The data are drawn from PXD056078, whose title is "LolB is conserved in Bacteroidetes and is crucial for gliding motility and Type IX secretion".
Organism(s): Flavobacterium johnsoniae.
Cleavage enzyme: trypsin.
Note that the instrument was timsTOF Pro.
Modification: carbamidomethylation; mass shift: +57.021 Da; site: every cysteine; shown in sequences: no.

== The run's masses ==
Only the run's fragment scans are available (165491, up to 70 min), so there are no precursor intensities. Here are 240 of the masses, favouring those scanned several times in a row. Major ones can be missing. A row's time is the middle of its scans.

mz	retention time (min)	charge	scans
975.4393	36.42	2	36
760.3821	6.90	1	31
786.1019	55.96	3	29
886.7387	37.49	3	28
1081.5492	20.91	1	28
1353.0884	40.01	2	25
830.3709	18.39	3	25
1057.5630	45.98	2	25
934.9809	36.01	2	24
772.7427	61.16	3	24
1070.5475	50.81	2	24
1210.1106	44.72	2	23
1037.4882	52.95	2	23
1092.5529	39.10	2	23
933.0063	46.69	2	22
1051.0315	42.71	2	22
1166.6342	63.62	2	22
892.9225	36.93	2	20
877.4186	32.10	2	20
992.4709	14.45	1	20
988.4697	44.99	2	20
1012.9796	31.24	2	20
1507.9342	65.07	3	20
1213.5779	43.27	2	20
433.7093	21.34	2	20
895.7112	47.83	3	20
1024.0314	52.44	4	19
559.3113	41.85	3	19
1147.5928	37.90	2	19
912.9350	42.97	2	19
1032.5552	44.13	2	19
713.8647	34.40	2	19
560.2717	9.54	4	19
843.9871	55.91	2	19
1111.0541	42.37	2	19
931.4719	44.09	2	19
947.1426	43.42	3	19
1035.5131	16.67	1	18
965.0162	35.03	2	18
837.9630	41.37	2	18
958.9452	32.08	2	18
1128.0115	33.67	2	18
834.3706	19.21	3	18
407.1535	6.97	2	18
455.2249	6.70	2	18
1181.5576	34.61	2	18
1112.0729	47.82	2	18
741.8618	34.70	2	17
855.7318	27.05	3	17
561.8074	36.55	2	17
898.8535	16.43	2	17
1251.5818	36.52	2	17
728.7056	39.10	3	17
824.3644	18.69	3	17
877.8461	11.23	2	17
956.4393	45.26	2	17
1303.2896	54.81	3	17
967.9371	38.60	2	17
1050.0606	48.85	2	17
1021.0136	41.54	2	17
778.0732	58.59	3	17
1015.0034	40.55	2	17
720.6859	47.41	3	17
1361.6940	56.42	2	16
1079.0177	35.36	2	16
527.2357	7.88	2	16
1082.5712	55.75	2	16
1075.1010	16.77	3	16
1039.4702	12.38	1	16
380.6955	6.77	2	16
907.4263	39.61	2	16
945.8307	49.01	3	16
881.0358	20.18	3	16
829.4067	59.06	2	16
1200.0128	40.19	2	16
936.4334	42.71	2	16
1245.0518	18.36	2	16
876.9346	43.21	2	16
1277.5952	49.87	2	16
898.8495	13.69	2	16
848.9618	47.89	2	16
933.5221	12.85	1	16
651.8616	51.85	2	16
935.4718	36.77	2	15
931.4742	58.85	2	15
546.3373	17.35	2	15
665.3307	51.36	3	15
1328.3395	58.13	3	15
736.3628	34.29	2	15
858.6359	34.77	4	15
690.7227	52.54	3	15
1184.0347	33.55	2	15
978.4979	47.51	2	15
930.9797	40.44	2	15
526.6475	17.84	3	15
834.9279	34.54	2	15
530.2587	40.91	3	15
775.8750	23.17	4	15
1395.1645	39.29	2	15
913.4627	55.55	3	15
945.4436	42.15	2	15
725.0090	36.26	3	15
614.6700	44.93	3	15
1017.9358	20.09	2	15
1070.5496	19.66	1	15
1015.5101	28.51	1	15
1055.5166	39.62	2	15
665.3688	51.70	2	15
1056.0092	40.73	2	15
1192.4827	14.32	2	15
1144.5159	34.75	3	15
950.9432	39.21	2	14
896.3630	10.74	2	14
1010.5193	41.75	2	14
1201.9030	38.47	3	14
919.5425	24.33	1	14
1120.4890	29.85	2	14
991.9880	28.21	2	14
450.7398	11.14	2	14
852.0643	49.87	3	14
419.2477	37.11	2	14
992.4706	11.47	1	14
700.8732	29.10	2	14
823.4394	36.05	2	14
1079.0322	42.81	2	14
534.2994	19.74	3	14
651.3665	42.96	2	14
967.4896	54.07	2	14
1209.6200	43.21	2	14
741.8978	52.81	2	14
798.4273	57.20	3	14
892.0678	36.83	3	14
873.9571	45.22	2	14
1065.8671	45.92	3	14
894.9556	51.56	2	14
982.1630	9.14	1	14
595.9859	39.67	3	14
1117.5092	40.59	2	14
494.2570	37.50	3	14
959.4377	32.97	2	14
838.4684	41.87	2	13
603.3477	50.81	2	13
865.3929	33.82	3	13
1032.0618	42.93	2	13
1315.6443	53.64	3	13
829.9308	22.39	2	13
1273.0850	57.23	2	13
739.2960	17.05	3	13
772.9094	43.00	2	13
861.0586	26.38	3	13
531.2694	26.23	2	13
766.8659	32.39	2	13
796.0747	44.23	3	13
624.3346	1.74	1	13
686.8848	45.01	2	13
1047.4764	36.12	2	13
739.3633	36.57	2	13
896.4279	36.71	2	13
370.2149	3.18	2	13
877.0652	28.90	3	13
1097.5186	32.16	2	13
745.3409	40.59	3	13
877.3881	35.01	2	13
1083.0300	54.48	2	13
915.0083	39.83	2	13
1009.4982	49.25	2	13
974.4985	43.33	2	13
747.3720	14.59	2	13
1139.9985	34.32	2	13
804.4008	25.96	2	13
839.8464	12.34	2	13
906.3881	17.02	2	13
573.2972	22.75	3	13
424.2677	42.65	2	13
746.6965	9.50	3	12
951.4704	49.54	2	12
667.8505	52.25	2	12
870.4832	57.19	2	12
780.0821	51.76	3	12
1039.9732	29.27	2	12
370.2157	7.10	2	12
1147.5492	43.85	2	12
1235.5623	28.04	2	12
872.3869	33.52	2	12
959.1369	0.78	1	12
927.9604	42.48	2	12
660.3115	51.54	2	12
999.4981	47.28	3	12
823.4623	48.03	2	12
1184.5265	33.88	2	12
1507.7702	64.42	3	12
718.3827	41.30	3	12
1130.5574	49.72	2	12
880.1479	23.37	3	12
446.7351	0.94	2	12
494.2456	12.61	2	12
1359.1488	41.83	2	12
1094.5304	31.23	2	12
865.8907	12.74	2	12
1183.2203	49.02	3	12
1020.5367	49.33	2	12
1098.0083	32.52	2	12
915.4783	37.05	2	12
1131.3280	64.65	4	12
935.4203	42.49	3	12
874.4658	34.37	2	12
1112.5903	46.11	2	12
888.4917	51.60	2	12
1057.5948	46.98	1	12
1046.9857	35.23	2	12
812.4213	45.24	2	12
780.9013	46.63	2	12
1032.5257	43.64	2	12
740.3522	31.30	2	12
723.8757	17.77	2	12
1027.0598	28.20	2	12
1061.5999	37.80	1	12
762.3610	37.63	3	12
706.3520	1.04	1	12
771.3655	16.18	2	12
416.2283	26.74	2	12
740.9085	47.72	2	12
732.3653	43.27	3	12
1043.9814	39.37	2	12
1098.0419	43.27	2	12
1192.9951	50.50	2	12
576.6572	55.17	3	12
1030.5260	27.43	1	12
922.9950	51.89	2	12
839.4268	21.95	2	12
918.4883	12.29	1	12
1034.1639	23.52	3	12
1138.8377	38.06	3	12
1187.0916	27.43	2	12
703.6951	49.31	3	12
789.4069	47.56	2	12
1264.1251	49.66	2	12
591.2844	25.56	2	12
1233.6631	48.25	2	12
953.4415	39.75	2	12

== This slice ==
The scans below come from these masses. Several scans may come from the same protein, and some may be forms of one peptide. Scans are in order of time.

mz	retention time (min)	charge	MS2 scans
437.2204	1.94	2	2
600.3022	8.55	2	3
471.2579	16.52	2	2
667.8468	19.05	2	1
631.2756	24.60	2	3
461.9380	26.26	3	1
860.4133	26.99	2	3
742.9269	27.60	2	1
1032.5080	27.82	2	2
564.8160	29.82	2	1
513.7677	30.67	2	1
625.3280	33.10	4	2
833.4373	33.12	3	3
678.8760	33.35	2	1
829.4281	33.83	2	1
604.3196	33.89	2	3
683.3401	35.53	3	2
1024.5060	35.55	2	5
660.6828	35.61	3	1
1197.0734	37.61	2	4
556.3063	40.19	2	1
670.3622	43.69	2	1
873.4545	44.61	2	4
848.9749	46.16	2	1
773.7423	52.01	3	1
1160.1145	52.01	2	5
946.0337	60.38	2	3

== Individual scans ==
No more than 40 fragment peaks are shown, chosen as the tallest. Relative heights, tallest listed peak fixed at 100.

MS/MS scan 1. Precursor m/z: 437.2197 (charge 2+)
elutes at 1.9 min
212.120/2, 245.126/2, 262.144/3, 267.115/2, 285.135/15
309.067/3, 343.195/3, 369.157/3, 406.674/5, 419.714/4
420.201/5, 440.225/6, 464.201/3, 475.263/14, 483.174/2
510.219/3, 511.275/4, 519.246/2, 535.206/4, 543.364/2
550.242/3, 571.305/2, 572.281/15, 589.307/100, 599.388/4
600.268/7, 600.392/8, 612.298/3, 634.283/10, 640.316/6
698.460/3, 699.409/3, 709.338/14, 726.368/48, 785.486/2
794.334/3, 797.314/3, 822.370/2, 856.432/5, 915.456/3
Fragment assignments:
475.263,y4
589.307,y5 +N
726.368,y6 +H
285.135,b2 +FH
245.126,y2-NH3
572.281,y5-NH3
709.338,y6-NH3
Top hit: FHNNVSR, probability 99%

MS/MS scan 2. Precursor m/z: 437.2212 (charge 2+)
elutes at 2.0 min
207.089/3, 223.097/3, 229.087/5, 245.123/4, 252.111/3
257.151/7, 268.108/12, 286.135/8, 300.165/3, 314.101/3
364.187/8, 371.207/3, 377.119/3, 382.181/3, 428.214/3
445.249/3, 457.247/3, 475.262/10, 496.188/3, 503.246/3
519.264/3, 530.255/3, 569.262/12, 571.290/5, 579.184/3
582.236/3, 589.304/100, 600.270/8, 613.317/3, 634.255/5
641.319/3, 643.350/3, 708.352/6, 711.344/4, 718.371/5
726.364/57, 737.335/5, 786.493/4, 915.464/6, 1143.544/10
Same precursor as scan 1 and at about the same time. Recurring here: that scan's y4, y5 and y6.
Fragment assignments:
475.262,y4
589.304,y5 +N
726.364,y6 +H
245.123,y2-NH3
457.247,y4-H2O
571.290,y5-H2O
708.352,y6-H2O
496.188,b4-NH3
428.214,prec-H2O^2
252.111,int. HN
Top hit: FHNNVSR, probability 99%

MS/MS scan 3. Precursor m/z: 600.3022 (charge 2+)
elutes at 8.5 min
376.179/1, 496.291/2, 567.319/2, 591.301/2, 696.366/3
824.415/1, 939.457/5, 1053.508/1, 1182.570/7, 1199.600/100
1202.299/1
Fragment assignments:
376.179,y3 +DNK
496.291,b4
567.319,b5 +A
696.366,b6 +E
824.415,b7 +Q
939.457,b8 +D
1053.508,b9 +N
591.301,prec-H2O^2
1199.600,prec
Top hit: REPIAEQDNK, probability 90%

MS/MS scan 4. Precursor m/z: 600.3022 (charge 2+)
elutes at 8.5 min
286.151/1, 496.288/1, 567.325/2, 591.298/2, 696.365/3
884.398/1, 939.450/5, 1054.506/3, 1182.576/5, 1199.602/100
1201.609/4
Same precursor as scan 3 and at about the same time. Recurring here: scan 3's b4, b5, b6 and b8.
Fragment assignments:
286.151,b2 +RE
496.288,b4 +PI
567.325,b5 +A
696.365,b6 +E
939.450,b8 +QD
591.298,prec-H2O^2
1199.602,prec
Top hit: REPIAEQDNK, probability 90%

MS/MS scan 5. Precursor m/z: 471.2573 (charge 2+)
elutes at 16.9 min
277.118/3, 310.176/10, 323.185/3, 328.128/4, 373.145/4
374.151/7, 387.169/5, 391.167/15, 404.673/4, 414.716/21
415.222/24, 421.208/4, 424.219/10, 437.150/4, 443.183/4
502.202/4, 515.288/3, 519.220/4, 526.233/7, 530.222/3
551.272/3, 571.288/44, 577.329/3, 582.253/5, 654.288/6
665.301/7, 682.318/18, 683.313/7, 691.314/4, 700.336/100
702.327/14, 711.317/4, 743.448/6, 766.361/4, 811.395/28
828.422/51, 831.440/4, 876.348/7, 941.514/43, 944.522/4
Fragment assignments:
310.176,y2 +YK
424.219,y3 +N
571.288,y4 +F
700.336,y5 +E
828.422,y6 +K
414.716,y6^2
682.318,y5-H2O
811.395,y6-NH3
941.514,prec
277.118,int. EF
Top hit: LKEFNYK, probability 99%

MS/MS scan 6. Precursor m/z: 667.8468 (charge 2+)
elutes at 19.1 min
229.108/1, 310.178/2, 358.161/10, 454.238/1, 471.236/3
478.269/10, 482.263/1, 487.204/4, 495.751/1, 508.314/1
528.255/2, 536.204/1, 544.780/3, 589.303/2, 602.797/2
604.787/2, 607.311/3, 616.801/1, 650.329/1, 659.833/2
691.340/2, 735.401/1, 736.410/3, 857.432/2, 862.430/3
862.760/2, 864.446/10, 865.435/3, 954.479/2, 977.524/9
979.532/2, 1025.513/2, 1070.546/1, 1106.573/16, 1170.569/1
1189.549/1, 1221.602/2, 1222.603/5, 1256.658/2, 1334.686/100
Fragment assignments:
310.178,y2 +YK
478.269,y4 +PA
607.311,y5 +E
735.401,y6 +K
864.446,y7 +E
977.524,y8 +L
1106.573,y9 +E
1221.602,y10 +D
358.161,b3 +IDE
471.236,b4 +L
857.432,b7 +EKE
954.479,b8 +P
1025.513,b9 +A
589.303,y5-H2O
544.780,y9-H2O^2
602.797,y10-NH3^2
1170.569,b10-H2O
1334.686,prec
487.204,int. DELE
Top hit: IDELEKEPAYK, probability 99%

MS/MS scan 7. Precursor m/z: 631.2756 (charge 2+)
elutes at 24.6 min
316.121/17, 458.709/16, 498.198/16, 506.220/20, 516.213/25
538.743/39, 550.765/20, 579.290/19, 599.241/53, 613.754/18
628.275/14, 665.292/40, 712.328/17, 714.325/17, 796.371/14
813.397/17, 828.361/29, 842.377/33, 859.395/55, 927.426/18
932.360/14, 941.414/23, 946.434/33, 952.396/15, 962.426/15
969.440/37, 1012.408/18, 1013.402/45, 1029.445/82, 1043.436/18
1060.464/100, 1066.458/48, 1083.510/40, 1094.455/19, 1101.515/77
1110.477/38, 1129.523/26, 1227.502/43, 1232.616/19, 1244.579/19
Fragment assignments:
599.241,y5
712.328,y6 +L
859.395,y7 +F
946.434,y8 +S
1060.464,y9 +N
316.121,b3 +SNN
1029.445,b9
842.377,y7-NH3
1043.436,y9-NH3
1012.408,b9-NH3
506.220,b9-H2O^2
1110.477,b10-H2O
Top hit: SNNSFLHDNVD, probability 99%

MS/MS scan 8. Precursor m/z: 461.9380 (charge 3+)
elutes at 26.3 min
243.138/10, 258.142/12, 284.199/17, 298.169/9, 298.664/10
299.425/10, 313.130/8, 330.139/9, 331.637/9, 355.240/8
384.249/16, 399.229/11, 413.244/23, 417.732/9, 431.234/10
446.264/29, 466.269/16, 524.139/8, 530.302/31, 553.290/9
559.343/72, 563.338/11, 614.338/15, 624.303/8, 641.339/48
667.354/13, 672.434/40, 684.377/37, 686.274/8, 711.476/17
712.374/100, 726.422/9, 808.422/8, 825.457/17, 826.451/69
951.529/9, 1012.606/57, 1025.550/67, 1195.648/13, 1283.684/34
Fragment assignments:
446.264,y4
559.343,y5 +L
672.434,y6 +L
641.339,b5
712.374,b6 +A
825.457,b7 +L
258.142,y2-H2O
624.303,b5-NH3
808.422,b7-NH3
684.377,a6
284.199,int. LLG
Top hit: VRQEQALLGIEK, probability 90%

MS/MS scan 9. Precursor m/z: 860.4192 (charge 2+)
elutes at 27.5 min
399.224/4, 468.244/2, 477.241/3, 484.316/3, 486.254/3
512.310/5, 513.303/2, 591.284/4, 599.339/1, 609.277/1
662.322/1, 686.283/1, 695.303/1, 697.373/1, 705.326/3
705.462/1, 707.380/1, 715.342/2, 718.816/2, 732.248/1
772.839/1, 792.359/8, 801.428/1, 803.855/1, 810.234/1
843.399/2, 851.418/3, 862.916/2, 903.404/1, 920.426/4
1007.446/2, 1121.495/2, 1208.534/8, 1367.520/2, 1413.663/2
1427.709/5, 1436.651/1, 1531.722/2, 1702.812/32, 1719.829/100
Fragment assignments:
477.241,y4
591.284,y5 +N
705.326,y6 +N
792.359,y7 +S
920.426,y8 +Q
1007.446,y9 +S
1121.495,y10 +N
1208.534,y11 +S
1436.651,y13 +DL
718.816,y13^2
399.224,b4
512.310,b5 +L
599.339,b6 +S
903.404,y8-NH3
1531.722,y14-H2O
484.316,a5
851.418,prec-H2O^2
1719.829,prec
Top hit: LGIDLSNSQSNNTNSR, probability 99%

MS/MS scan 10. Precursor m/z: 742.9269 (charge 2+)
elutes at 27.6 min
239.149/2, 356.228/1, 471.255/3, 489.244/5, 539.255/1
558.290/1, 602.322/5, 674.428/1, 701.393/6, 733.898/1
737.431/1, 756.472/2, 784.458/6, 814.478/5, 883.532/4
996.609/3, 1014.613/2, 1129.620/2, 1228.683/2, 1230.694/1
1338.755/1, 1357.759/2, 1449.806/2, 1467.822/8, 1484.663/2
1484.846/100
Fragment assignments:
489.244,y4
602.322,y5 +I
701.393,y6 +V
814.478,y7 +I
1014.613,y9 +SL
1129.620,y10 +D
1228.683,y11 +V
356.228,b3 +KQV
471.255,b4 +D
558.290,b5 +S
784.458,b7 +LI
883.532,b8 +V
996.609,b9 +I
1338.755,b12 +NNN
239.149,b2-H2O
1484.846,prec
Top hit: KQVDSLIVINNNK, probability 99%

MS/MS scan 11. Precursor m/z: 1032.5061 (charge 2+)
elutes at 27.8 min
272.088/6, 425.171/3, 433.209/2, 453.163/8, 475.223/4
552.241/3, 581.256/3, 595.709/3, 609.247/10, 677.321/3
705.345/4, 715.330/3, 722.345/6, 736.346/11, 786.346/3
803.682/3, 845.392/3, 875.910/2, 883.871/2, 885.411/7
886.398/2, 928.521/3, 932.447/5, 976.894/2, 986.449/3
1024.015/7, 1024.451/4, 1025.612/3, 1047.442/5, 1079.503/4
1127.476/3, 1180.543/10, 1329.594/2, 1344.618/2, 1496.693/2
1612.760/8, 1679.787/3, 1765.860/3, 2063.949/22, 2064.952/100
Fragment assignments:
475.223,y4
932.447,y9
1679.787,y17
875.910,y18^2 +A
928.521,b10
1024.015,prec-NH3^2
Top hit: TVLANSGTAIM(+15.99)GSAVAEGENR, probability 75% or TVLANSGTAIMGSAVSEGENR, probability 10%
More than one peptide fits the precursor and some of the fragments.
Another precursor seems to contribute: SSDYVGLYTTNQTTTDNGK (2+, m/z 1032.97): y4 433.209, b4 453.163, b7 722.345, b9 986.449, y10 1079.503, y11 1180.543

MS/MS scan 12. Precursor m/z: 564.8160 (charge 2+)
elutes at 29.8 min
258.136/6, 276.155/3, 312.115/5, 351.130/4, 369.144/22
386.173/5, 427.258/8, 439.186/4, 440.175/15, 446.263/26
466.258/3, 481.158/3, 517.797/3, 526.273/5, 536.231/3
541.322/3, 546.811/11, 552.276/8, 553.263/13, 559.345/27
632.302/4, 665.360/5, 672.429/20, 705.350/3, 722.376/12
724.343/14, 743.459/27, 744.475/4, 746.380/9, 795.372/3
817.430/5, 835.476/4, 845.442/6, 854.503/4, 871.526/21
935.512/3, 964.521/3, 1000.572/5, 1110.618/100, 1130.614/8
Compared with scan 8, the neutral mass is about 255.17 Da lighter. The peaks in common include that scan's y4, y5 and y6. Shifted by that mass: that scan's b5 to 386.173 (b3 here).
Fragment assignments:
276.155,y2 +EK
446.263,y4 +GI
559.345,y5 +L
672.429,y6 +L
743.459,y7 +A
871.526,y8 +Q
1000.572,y9 +E
386.173,b3 +QEQ
854.503,y8-NH3
427.258,y8-H2O^2
369.144,b3-NH3
439.186,b4-H2O
440.175,b4-NH3
552.276,b5-H2O
553.263,b5-NH3
665.360,b6-H2O
722.376,b7-H2O
835.476,b8-H2O
964.521,b9-H2O
Top hit: QEQALLGIEK, probability 99%

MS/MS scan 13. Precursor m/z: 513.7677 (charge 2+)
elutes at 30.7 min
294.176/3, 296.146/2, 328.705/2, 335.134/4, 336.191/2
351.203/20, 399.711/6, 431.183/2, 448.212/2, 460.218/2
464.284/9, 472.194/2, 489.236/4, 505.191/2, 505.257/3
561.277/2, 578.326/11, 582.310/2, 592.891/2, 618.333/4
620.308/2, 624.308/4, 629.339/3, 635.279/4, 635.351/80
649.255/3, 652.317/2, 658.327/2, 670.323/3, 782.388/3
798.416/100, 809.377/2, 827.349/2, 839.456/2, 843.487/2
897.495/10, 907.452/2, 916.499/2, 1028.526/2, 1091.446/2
Fragment assignments:
294.176,y2 +FK
351.203,y3 +G
464.284,y4 +L
578.326,y5 +N
635.351,y6 +G
798.416,y7 +Y
399.711,y7^2
897.495,y8 +V
618.333,y6-NH3
658.327,b6-H2O
505.257,prec-NH3^2
335.134,int. YGN
Top hit: EVYGNLGFK, probability 99%

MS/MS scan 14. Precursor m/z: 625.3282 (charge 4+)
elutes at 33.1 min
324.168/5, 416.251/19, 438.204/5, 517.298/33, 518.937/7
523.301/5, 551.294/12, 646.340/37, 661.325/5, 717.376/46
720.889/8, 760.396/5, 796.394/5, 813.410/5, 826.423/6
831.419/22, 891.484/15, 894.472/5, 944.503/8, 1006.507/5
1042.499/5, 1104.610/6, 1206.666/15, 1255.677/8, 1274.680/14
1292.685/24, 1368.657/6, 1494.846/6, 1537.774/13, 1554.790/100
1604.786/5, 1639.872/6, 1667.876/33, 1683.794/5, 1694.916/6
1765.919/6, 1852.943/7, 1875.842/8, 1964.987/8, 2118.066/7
Fragment assignments:
416.251,y4
517.298,y5 +T
646.340,y6 +E
717.376,y7 +A
831.419,y8 +N
944.503,y9 +L
1604.786,y15
324.168,b3 +SVH
438.204,b4 +N
551.294,b5 +L
894.472,b8 +TNK
1104.610,b10 +PL
1292.685,b12 +TS
1554.790,b14 +FD
518.937,b14^3
1667.876,b15 +L
1852.943,b17 +NA
661.325,b18^3 +E
813.410,y8-H2O
1042.499,y10-NH3
1274.680,b12-H2O
1537.774,b14-NH3
1964.987,b18-NH3
523.301,a5
1639.872,a15
Top hit: SVHNLTNKPLTSFDLNAETPTAK, probability 99%

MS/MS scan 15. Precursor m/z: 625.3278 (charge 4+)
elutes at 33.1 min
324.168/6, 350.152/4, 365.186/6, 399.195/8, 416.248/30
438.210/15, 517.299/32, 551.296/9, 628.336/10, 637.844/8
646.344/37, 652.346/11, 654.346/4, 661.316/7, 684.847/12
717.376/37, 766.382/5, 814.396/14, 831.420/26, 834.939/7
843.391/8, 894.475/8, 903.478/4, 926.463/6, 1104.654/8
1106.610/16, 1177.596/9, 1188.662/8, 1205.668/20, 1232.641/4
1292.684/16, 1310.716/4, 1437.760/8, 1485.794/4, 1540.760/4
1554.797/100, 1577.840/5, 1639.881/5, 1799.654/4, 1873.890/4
Same precursor as scan 14 and at about the same time. The peaks in common include scan 14's b8, b12, b14, y4, y5, y6, y7 and y8.
Fragment assignments:
416.248,y4
517.299,y5 +T
646.344,y6 +E
717.376,y7 +A
831.420,y8 +N
324.168,b3 +SVH
438.210,b4 +N
551.296,b5 +L
652.346,b6 +T
766.382,b7 +N
894.475,b8 +K
1205.668,b11 +PLT
1292.684,b12 +S
1554.797,b14 +FD
628.336,y6-H2O
814.396,y8-NH3
637.844,b12-H2O^2
661.316,int. PLTSFD
Top hit: SVHNLTNKPLTSFDLNAETPTAK, probability 99%

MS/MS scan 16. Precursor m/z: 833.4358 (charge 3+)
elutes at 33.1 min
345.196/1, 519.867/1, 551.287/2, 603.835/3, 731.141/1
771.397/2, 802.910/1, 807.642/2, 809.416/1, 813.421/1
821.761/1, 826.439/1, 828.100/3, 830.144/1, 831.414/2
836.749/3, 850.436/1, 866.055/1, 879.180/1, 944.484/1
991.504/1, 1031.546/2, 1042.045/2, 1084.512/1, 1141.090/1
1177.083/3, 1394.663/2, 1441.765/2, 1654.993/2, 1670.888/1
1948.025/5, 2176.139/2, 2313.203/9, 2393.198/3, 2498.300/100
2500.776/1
Fragment assignments:
831.414,y8
1394.663,y13
802.910,y15^2 +PL
1948.025,y18 +TNK
771.397,y21^3 +HNL
551.287,b5
991.504,b18^2
1042.045,b19^2 +T
1141.090,b21^2 +PT
813.421,y8-H2O
2498.300,prec
Top hit: SVHNLTNKPLTSFDLNAETPTAK, probability 90%

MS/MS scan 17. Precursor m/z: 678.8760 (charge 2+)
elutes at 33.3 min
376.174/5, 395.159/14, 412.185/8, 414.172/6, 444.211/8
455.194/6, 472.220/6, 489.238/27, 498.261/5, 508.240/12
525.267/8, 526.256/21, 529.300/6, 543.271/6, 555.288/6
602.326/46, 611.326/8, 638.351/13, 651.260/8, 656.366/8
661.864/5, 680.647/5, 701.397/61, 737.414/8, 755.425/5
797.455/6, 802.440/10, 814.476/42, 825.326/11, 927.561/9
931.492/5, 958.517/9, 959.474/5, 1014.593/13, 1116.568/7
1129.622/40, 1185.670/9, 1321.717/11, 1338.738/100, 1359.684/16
Against scan 10, this peptide measures about 128.10 Da lighter. Shared peaks include scan 10's y4, y5, y6, y7, y9 and y10. Moved by the same mass: scan 10's b7 to 656.366 (b6 here), b8 to 755.425 (b7 here).
Fragment assignments:
489.238,y4
602.326,y5 +I
701.397,y6 +V
814.476,y7 +I
927.561,y8 +L
1014.593,y9 +S
1129.622,y10 +D
543.271,b5
656.366,b6 +I
755.425,b7 +V
472.220,y4-NH3
797.455,y7-NH3
412.185,b4-H2O
525.267,b5-H2O
526.256,b5-NH3
638.351,b6-H2O
737.414,b7-H2O
Top hit: QVDSLIVINNNK, probability 99%

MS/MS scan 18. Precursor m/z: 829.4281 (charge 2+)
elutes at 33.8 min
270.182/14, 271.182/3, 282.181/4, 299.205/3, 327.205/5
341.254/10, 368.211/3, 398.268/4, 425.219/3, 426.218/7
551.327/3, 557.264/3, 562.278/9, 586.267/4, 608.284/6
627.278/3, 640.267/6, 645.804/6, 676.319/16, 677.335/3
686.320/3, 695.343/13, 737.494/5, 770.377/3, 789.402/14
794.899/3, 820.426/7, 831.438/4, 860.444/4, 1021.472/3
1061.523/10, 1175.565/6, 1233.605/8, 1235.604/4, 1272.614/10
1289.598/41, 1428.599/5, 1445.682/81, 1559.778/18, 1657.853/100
Fragment assignments:
425.219,y3 +MFK
562.278,y4 +H
676.319,y5 +N
789.402,y6 +I
860.444,y7 +A
1061.523,y9 +SN
1175.565,y11 +GG
1289.598,y13 +GG
1445.682,y15 +GV
270.182,b3 +VIG
1233.605,b14
608.284,y12-NH3^2
686.320,y14-NH3^2
820.426,prec-H2O^2
Top hit: VIGVGGGGSNAINHMFK, probability 99%

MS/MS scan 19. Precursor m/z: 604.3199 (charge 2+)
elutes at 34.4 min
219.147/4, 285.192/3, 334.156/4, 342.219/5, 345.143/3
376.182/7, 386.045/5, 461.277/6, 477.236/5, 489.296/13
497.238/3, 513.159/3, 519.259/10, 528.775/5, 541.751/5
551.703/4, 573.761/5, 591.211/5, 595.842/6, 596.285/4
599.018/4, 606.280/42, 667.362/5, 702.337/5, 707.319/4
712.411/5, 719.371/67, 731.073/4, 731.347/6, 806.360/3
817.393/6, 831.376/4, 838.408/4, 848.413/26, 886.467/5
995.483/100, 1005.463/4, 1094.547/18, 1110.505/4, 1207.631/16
Fragment assignments:
519.259,y4
606.280,y5 +S
719.371,y6 +L
848.413,y7 +E
995.483,y8 +F
1094.547,y9 +V
702.337,y6-NH3
831.376,y7-NH3
342.219,b3-H2O
1207.631,prec
345.143,int. NET
477.236,int. FELS
Top hit: IVFELSNETR, probability 99%

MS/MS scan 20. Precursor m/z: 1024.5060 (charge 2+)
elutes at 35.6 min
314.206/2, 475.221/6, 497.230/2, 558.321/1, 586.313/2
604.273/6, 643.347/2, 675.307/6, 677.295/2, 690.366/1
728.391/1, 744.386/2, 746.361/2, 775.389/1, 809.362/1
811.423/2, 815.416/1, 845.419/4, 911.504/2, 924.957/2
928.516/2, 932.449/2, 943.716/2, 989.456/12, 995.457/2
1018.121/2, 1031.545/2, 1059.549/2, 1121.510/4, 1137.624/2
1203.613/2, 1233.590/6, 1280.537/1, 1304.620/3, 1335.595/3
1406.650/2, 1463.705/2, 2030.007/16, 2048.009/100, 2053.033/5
Fragment assignments:
475.221,y4
604.273,y5 +E
675.307,y6 +A
845.419,y8 +AV
932.449,y9 +S
989.456,y10 +G
1233.590,y12 +IM
1304.620,y13 +A
314.206,b3 +TVL
586.313,b6 +ANS
643.347,b7 +G
744.386,b8 +T
815.416,b9 +A
928.516,b10 +I
1059.549,b11 +M
1203.613,b13 +GS
558.321,a6
2048.009,prec
Top hit: TVLANSGTAIMGSAVAEGENR, probability 99%

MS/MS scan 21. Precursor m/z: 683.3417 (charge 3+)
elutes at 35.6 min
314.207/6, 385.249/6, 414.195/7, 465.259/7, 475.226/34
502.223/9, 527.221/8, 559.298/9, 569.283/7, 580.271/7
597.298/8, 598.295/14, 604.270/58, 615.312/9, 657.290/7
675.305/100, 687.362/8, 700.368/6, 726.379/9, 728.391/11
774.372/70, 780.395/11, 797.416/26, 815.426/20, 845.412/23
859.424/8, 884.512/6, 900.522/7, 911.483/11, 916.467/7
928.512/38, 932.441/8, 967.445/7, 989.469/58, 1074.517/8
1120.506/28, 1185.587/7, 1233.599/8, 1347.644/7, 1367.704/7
The same neutral mass as scan 20, in a different charge state and at about the same time. Shared peaks include that scan's b10, y4, y5, y6, y8, y9, y10 and y12.
Fragment assignments:
475.226,y4
604.270,y5 +E
675.305,y6 +A
774.372,y7 +V
845.412,y8 +A
932.441,y9 +S
989.469,y10 +G
1120.506,y11 +M
1233.599,y12 +I
314.207,b3 +TVL
385.249,b4 +A
815.426,b9
928.512,b10 +I
657.290,y6-H2O
726.379,b8-H2O
797.416,b9-H2O
911.483,b10-NH3
1185.587,b13-H2O
900.522,a10
Top hit: TVLANSGTAIMGSAVAEGENR, probability 99%

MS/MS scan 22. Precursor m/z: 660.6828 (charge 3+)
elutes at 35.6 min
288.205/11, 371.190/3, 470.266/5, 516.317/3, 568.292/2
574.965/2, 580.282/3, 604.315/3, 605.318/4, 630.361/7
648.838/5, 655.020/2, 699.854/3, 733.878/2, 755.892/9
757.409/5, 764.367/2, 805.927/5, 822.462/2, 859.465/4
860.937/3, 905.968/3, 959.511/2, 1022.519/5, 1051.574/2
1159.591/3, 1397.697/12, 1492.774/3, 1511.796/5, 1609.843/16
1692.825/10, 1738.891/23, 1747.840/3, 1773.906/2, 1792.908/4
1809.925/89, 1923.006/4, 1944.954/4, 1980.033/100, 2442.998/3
Fragment assignments:
288.205,y2 +LR
516.317,y4 +ID
630.361,y5 +N
859.465,y7 +TQ
1022.519,y8 +Y
1159.591,y9 +H
648.838,y10^2 +H
1397.697,y11 +T
755.892,y12^2 +I
1609.843,y13 +V
1738.891,y14 +E
1809.925,y15 +A
1923.006,y16 +I
371.190,b4
470.266,b5 +V
1692.825,b15
1492.774,y12-H2O
860.937,y14-H2O^2
1792.908,y15-NH3
1980.033,prec
Top hit: GIAEVITHHYTQNIDLR, probability 99%

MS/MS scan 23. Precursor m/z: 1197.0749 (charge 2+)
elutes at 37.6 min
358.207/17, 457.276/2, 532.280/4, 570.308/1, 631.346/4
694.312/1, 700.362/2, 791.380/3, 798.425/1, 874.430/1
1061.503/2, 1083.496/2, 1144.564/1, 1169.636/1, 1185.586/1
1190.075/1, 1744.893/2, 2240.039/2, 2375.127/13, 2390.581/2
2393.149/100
Fragment assignments:
358.207,y3 +PNK
457.276,y4 +V
1061.503,y19^2
532.280,b5
631.346,b6 +V
791.380,b7 +C
2393.149,prec
Top hit: GVDFIVCNTDSQALQNSSVPNK, probability 90%

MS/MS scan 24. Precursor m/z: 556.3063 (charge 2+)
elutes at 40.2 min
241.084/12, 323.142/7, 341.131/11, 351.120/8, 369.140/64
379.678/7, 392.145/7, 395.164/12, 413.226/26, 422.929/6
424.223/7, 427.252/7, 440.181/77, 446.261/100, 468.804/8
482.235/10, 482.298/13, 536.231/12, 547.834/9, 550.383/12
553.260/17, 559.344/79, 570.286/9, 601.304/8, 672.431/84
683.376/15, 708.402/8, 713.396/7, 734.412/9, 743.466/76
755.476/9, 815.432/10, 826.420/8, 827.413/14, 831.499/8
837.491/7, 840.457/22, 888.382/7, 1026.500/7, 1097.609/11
Compared with scan 12, this peptide measures about 17.02 Da lighter. Shared peaks include scan 12's y4, y5, y6 and y7.
Fragment assignments:
446.261,y4
559.344,y5 +L
672.431,y6 +L
743.466,y7 +A
241.084,b2 +(-17.03)-QE
369.140,b3 +Q
440.181,b4 +A
553.260,b5 +L
536.231,b5-NH3
Top hit: (-17.03)-QEQALLGIEK, probability 99%

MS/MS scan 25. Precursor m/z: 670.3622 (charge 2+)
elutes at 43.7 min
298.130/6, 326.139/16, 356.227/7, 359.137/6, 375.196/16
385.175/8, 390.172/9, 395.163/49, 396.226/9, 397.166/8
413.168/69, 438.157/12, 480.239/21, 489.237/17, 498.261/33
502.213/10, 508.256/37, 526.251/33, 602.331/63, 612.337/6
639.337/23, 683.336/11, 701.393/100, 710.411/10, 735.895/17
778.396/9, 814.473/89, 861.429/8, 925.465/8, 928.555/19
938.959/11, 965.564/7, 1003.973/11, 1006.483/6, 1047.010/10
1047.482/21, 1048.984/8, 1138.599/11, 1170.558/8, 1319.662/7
Relative to scan 17, the neutral mass is about 17.03 Da lighter. Recurring here: scan 17's y4, y5, y6 and y7. Shifted by that mass: scan 17's b5 to 526.251, b6 to 639.337.
Fragment assignments:
375.196,y3 +NNK
489.237,y4 +N
602.331,y5 +I
701.393,y6 +V
814.473,y7 +I
326.139,b3 +(-17.03)-QVD
413.168,b4 +S
526.251,b5 +L
639.337,b6 +I
395.163,b4-H2O
385.175,a4
Top hit: (-17.03)-QVDSLIVINNNK, probability 99%

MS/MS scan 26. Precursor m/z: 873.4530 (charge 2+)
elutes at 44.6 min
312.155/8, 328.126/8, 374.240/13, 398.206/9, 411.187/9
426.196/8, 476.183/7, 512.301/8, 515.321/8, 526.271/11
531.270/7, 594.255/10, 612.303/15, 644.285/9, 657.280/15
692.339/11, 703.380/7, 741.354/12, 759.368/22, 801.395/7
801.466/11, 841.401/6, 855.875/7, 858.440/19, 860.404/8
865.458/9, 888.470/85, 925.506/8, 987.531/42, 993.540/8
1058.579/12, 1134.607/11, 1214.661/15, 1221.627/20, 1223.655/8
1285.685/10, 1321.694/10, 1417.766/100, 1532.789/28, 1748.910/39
Fragment assignments:
692.339,y6
888.470,y8 +PV
987.531,y9 +V
1134.607,y10 +F
1221.627,y11 +S
1417.766,y13 +PV
1532.789,y14 +D
426.196,b4
612.303,b6 +VS
759.368,b7 +F
858.440,b8 +V
741.354,b7-H2O
841.401,b8-NH3
398.206,a4
312.155,int. DPV
Top hit: VNDPVSFVPVTELSDK, probability 99%

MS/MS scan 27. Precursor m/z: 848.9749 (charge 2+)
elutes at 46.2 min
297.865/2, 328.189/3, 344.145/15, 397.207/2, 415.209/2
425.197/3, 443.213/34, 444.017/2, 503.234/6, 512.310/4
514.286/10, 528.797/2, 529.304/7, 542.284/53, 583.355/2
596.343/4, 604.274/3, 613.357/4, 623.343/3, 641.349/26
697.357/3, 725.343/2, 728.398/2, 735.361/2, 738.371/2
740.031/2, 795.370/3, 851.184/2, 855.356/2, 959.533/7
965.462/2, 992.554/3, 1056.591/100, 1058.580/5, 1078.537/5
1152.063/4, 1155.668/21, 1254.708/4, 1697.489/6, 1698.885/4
Fragment assignments:
959.533,y8
1056.591,y9 +P
528.797,y9^2
1155.668,y10 +V
1254.708,y11 +V
328.189,b3 +VVE
443.213,b4 +D
542.284,b5 +V
641.349,b6 +V
425.197,b4-H2O
623.343,b6-H2O
514.286,a5
613.357,a6
344.145,int. VED
Top hit: VVEDVVPEELNITLK, probability 90%

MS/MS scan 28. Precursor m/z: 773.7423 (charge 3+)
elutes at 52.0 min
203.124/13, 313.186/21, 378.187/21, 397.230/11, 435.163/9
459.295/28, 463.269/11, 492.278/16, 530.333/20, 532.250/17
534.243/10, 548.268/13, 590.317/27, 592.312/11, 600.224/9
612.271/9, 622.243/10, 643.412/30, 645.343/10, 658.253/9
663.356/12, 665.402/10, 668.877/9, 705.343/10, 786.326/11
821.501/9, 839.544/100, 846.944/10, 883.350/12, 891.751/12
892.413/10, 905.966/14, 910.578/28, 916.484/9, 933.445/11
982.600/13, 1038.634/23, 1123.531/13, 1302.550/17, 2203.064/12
Fragment assignments:
459.295,y4
530.333,y5 +A
643.412,y6 +I
839.544,y8 +PV
910.578,y9 +A
1038.634,y11 +GA
378.187,b3 +MVF
592.312,b5 +IT
663.356,b6 +A
1123.531,b12
645.343,b6-H2O
203.124,a2
313.186,int. IAQ
Top hit: MVFITAGMGGGTGTGAAPVIAQLAK, probability 90%

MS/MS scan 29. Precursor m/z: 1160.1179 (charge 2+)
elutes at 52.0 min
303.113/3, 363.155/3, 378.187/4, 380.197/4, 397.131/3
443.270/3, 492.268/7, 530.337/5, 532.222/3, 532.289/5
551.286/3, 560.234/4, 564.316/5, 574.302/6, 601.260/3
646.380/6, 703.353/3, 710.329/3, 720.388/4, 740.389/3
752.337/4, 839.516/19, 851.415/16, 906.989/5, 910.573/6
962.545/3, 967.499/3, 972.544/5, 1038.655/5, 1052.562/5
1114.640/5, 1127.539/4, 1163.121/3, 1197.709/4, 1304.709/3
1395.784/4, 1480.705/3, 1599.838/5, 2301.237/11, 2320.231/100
The same neutral mass as scan 28, at another charge and at about the same time. The peaks in common include scan 28's b3, y5, y9 and y11.
Fragment assignments:
530.337,y5
910.573,y9
1038.655,y11 +GA
1599.838,y18
378.187,b3 +MVF
720.388,b7
851.415,b8 +M
1480.705,b17
962.545,y22-H2O^2
574.302,b5-H2O
Top hit: MVFITAGMGGGTGTGAAPVIAQLAK, probability 90%

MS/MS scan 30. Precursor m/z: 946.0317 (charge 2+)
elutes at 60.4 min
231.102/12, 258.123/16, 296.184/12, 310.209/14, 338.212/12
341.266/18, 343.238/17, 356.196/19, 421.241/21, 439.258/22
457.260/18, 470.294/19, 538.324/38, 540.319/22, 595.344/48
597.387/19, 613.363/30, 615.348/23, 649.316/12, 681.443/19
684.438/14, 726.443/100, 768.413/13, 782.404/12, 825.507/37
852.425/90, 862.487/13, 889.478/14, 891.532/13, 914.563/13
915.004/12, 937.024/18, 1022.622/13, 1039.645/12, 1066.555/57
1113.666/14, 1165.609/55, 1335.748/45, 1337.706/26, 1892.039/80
Fragment assignments:
852.425,y7
1066.555,y9 +TI
1165.609,y10 +V
1335.748,y12 +GI
768.413,y14^2 +TV
457.260,b4
613.363,b6 +VG
726.443,b7 +I
825.507,b8 +V
1039.645,b10 +TI
338.212,b3-H2O
439.258,b4-H2O
538.324,b5-H2O
595.344,b6-H2O
937.024,prec-H2O^2
Top hit: EILTVGIVTIPFQFEGK, probability 90%

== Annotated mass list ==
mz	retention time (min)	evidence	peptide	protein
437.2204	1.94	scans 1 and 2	FHNNVSR	ftsZ
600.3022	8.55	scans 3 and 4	REPIAEQDNK	ftsZ
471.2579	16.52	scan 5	LKEFNYK	ftsZ
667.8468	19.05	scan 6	IDELEKEPAYK	ftsZ
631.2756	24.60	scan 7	SNNSFLHDNVD	ftsZ
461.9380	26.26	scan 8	VRQEQALLGIEK	ftsZ
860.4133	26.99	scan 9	LGIDLSNSQSNNTNSR	ftsZ
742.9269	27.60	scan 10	KQVDSLIVINNNK	ftsZ
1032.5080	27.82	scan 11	TVLANSGTAIM(+15.99)GSAVAEGENR (uncertain)	ftsZ, if the peptide is right
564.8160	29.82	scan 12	QEQALLGIEK	ftsZ
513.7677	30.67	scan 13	EVYGNLGFK	ftsZ
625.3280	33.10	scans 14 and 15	SVHNLTNKPLTSFDLNAETPTAK	ftsZ
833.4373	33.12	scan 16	SVHNLTNKPLTSFDLNAETPTAK	ftsZ
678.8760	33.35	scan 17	QVDSLIVINNNK	ftsZ
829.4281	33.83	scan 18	VIGVGGGGSNAINHMFK	ftsZ
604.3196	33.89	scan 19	IVFELSNETR	ftsZ
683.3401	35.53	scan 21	TVLANSGTAIMGSAVAEGENR	ftsZ
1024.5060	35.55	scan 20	TVLANSGTAIMGSAVAEGENR	ftsZ
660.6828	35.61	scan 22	GIAEVITHHYTQNIDLR	ftsZ
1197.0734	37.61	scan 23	GVDFIVCNTDSQALQNSSVPNK	ftsZ
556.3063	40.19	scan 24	(-17.03)-QEQALLGIEK	ftsZ
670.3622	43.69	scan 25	(-17.03)-QVDSLIVINNNK	ftsZ
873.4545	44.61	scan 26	VNDPVSFVPVTELSDK	ftsZ
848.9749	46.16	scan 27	VVEDVVPEELNITLK	ftsZ
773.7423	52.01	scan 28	MVFITAGMGGGTGTGAAPVIAQLAK	ftsZ
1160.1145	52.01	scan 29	MVFITAGMGGGTGTGAAPVIAQLAK	ftsZ
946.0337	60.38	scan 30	EILTVGIVTIPFQFEGK	ftsZ

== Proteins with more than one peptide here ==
- Scans 1, 2, 3, 4, 5, 6, 7, 8, 9, 10, 12, 13, 14, 15, 16, 17, 18, 19, 20, 21, 22, 23, 24, 25, 26, 27, 28, 29 and 30: 21 peptides of Cell division protein FtsZ (ftsZ, A5FIX1). These scans cover residues 24-40, 45-66, 107-131, 134-162, 165-177, 180-188, 204-220, 224-244, 351-373, 477-496, 500-515, 541-555, 594-618, 620-635 and 650-660 of its 660 residues. Scan 11 may belong here too.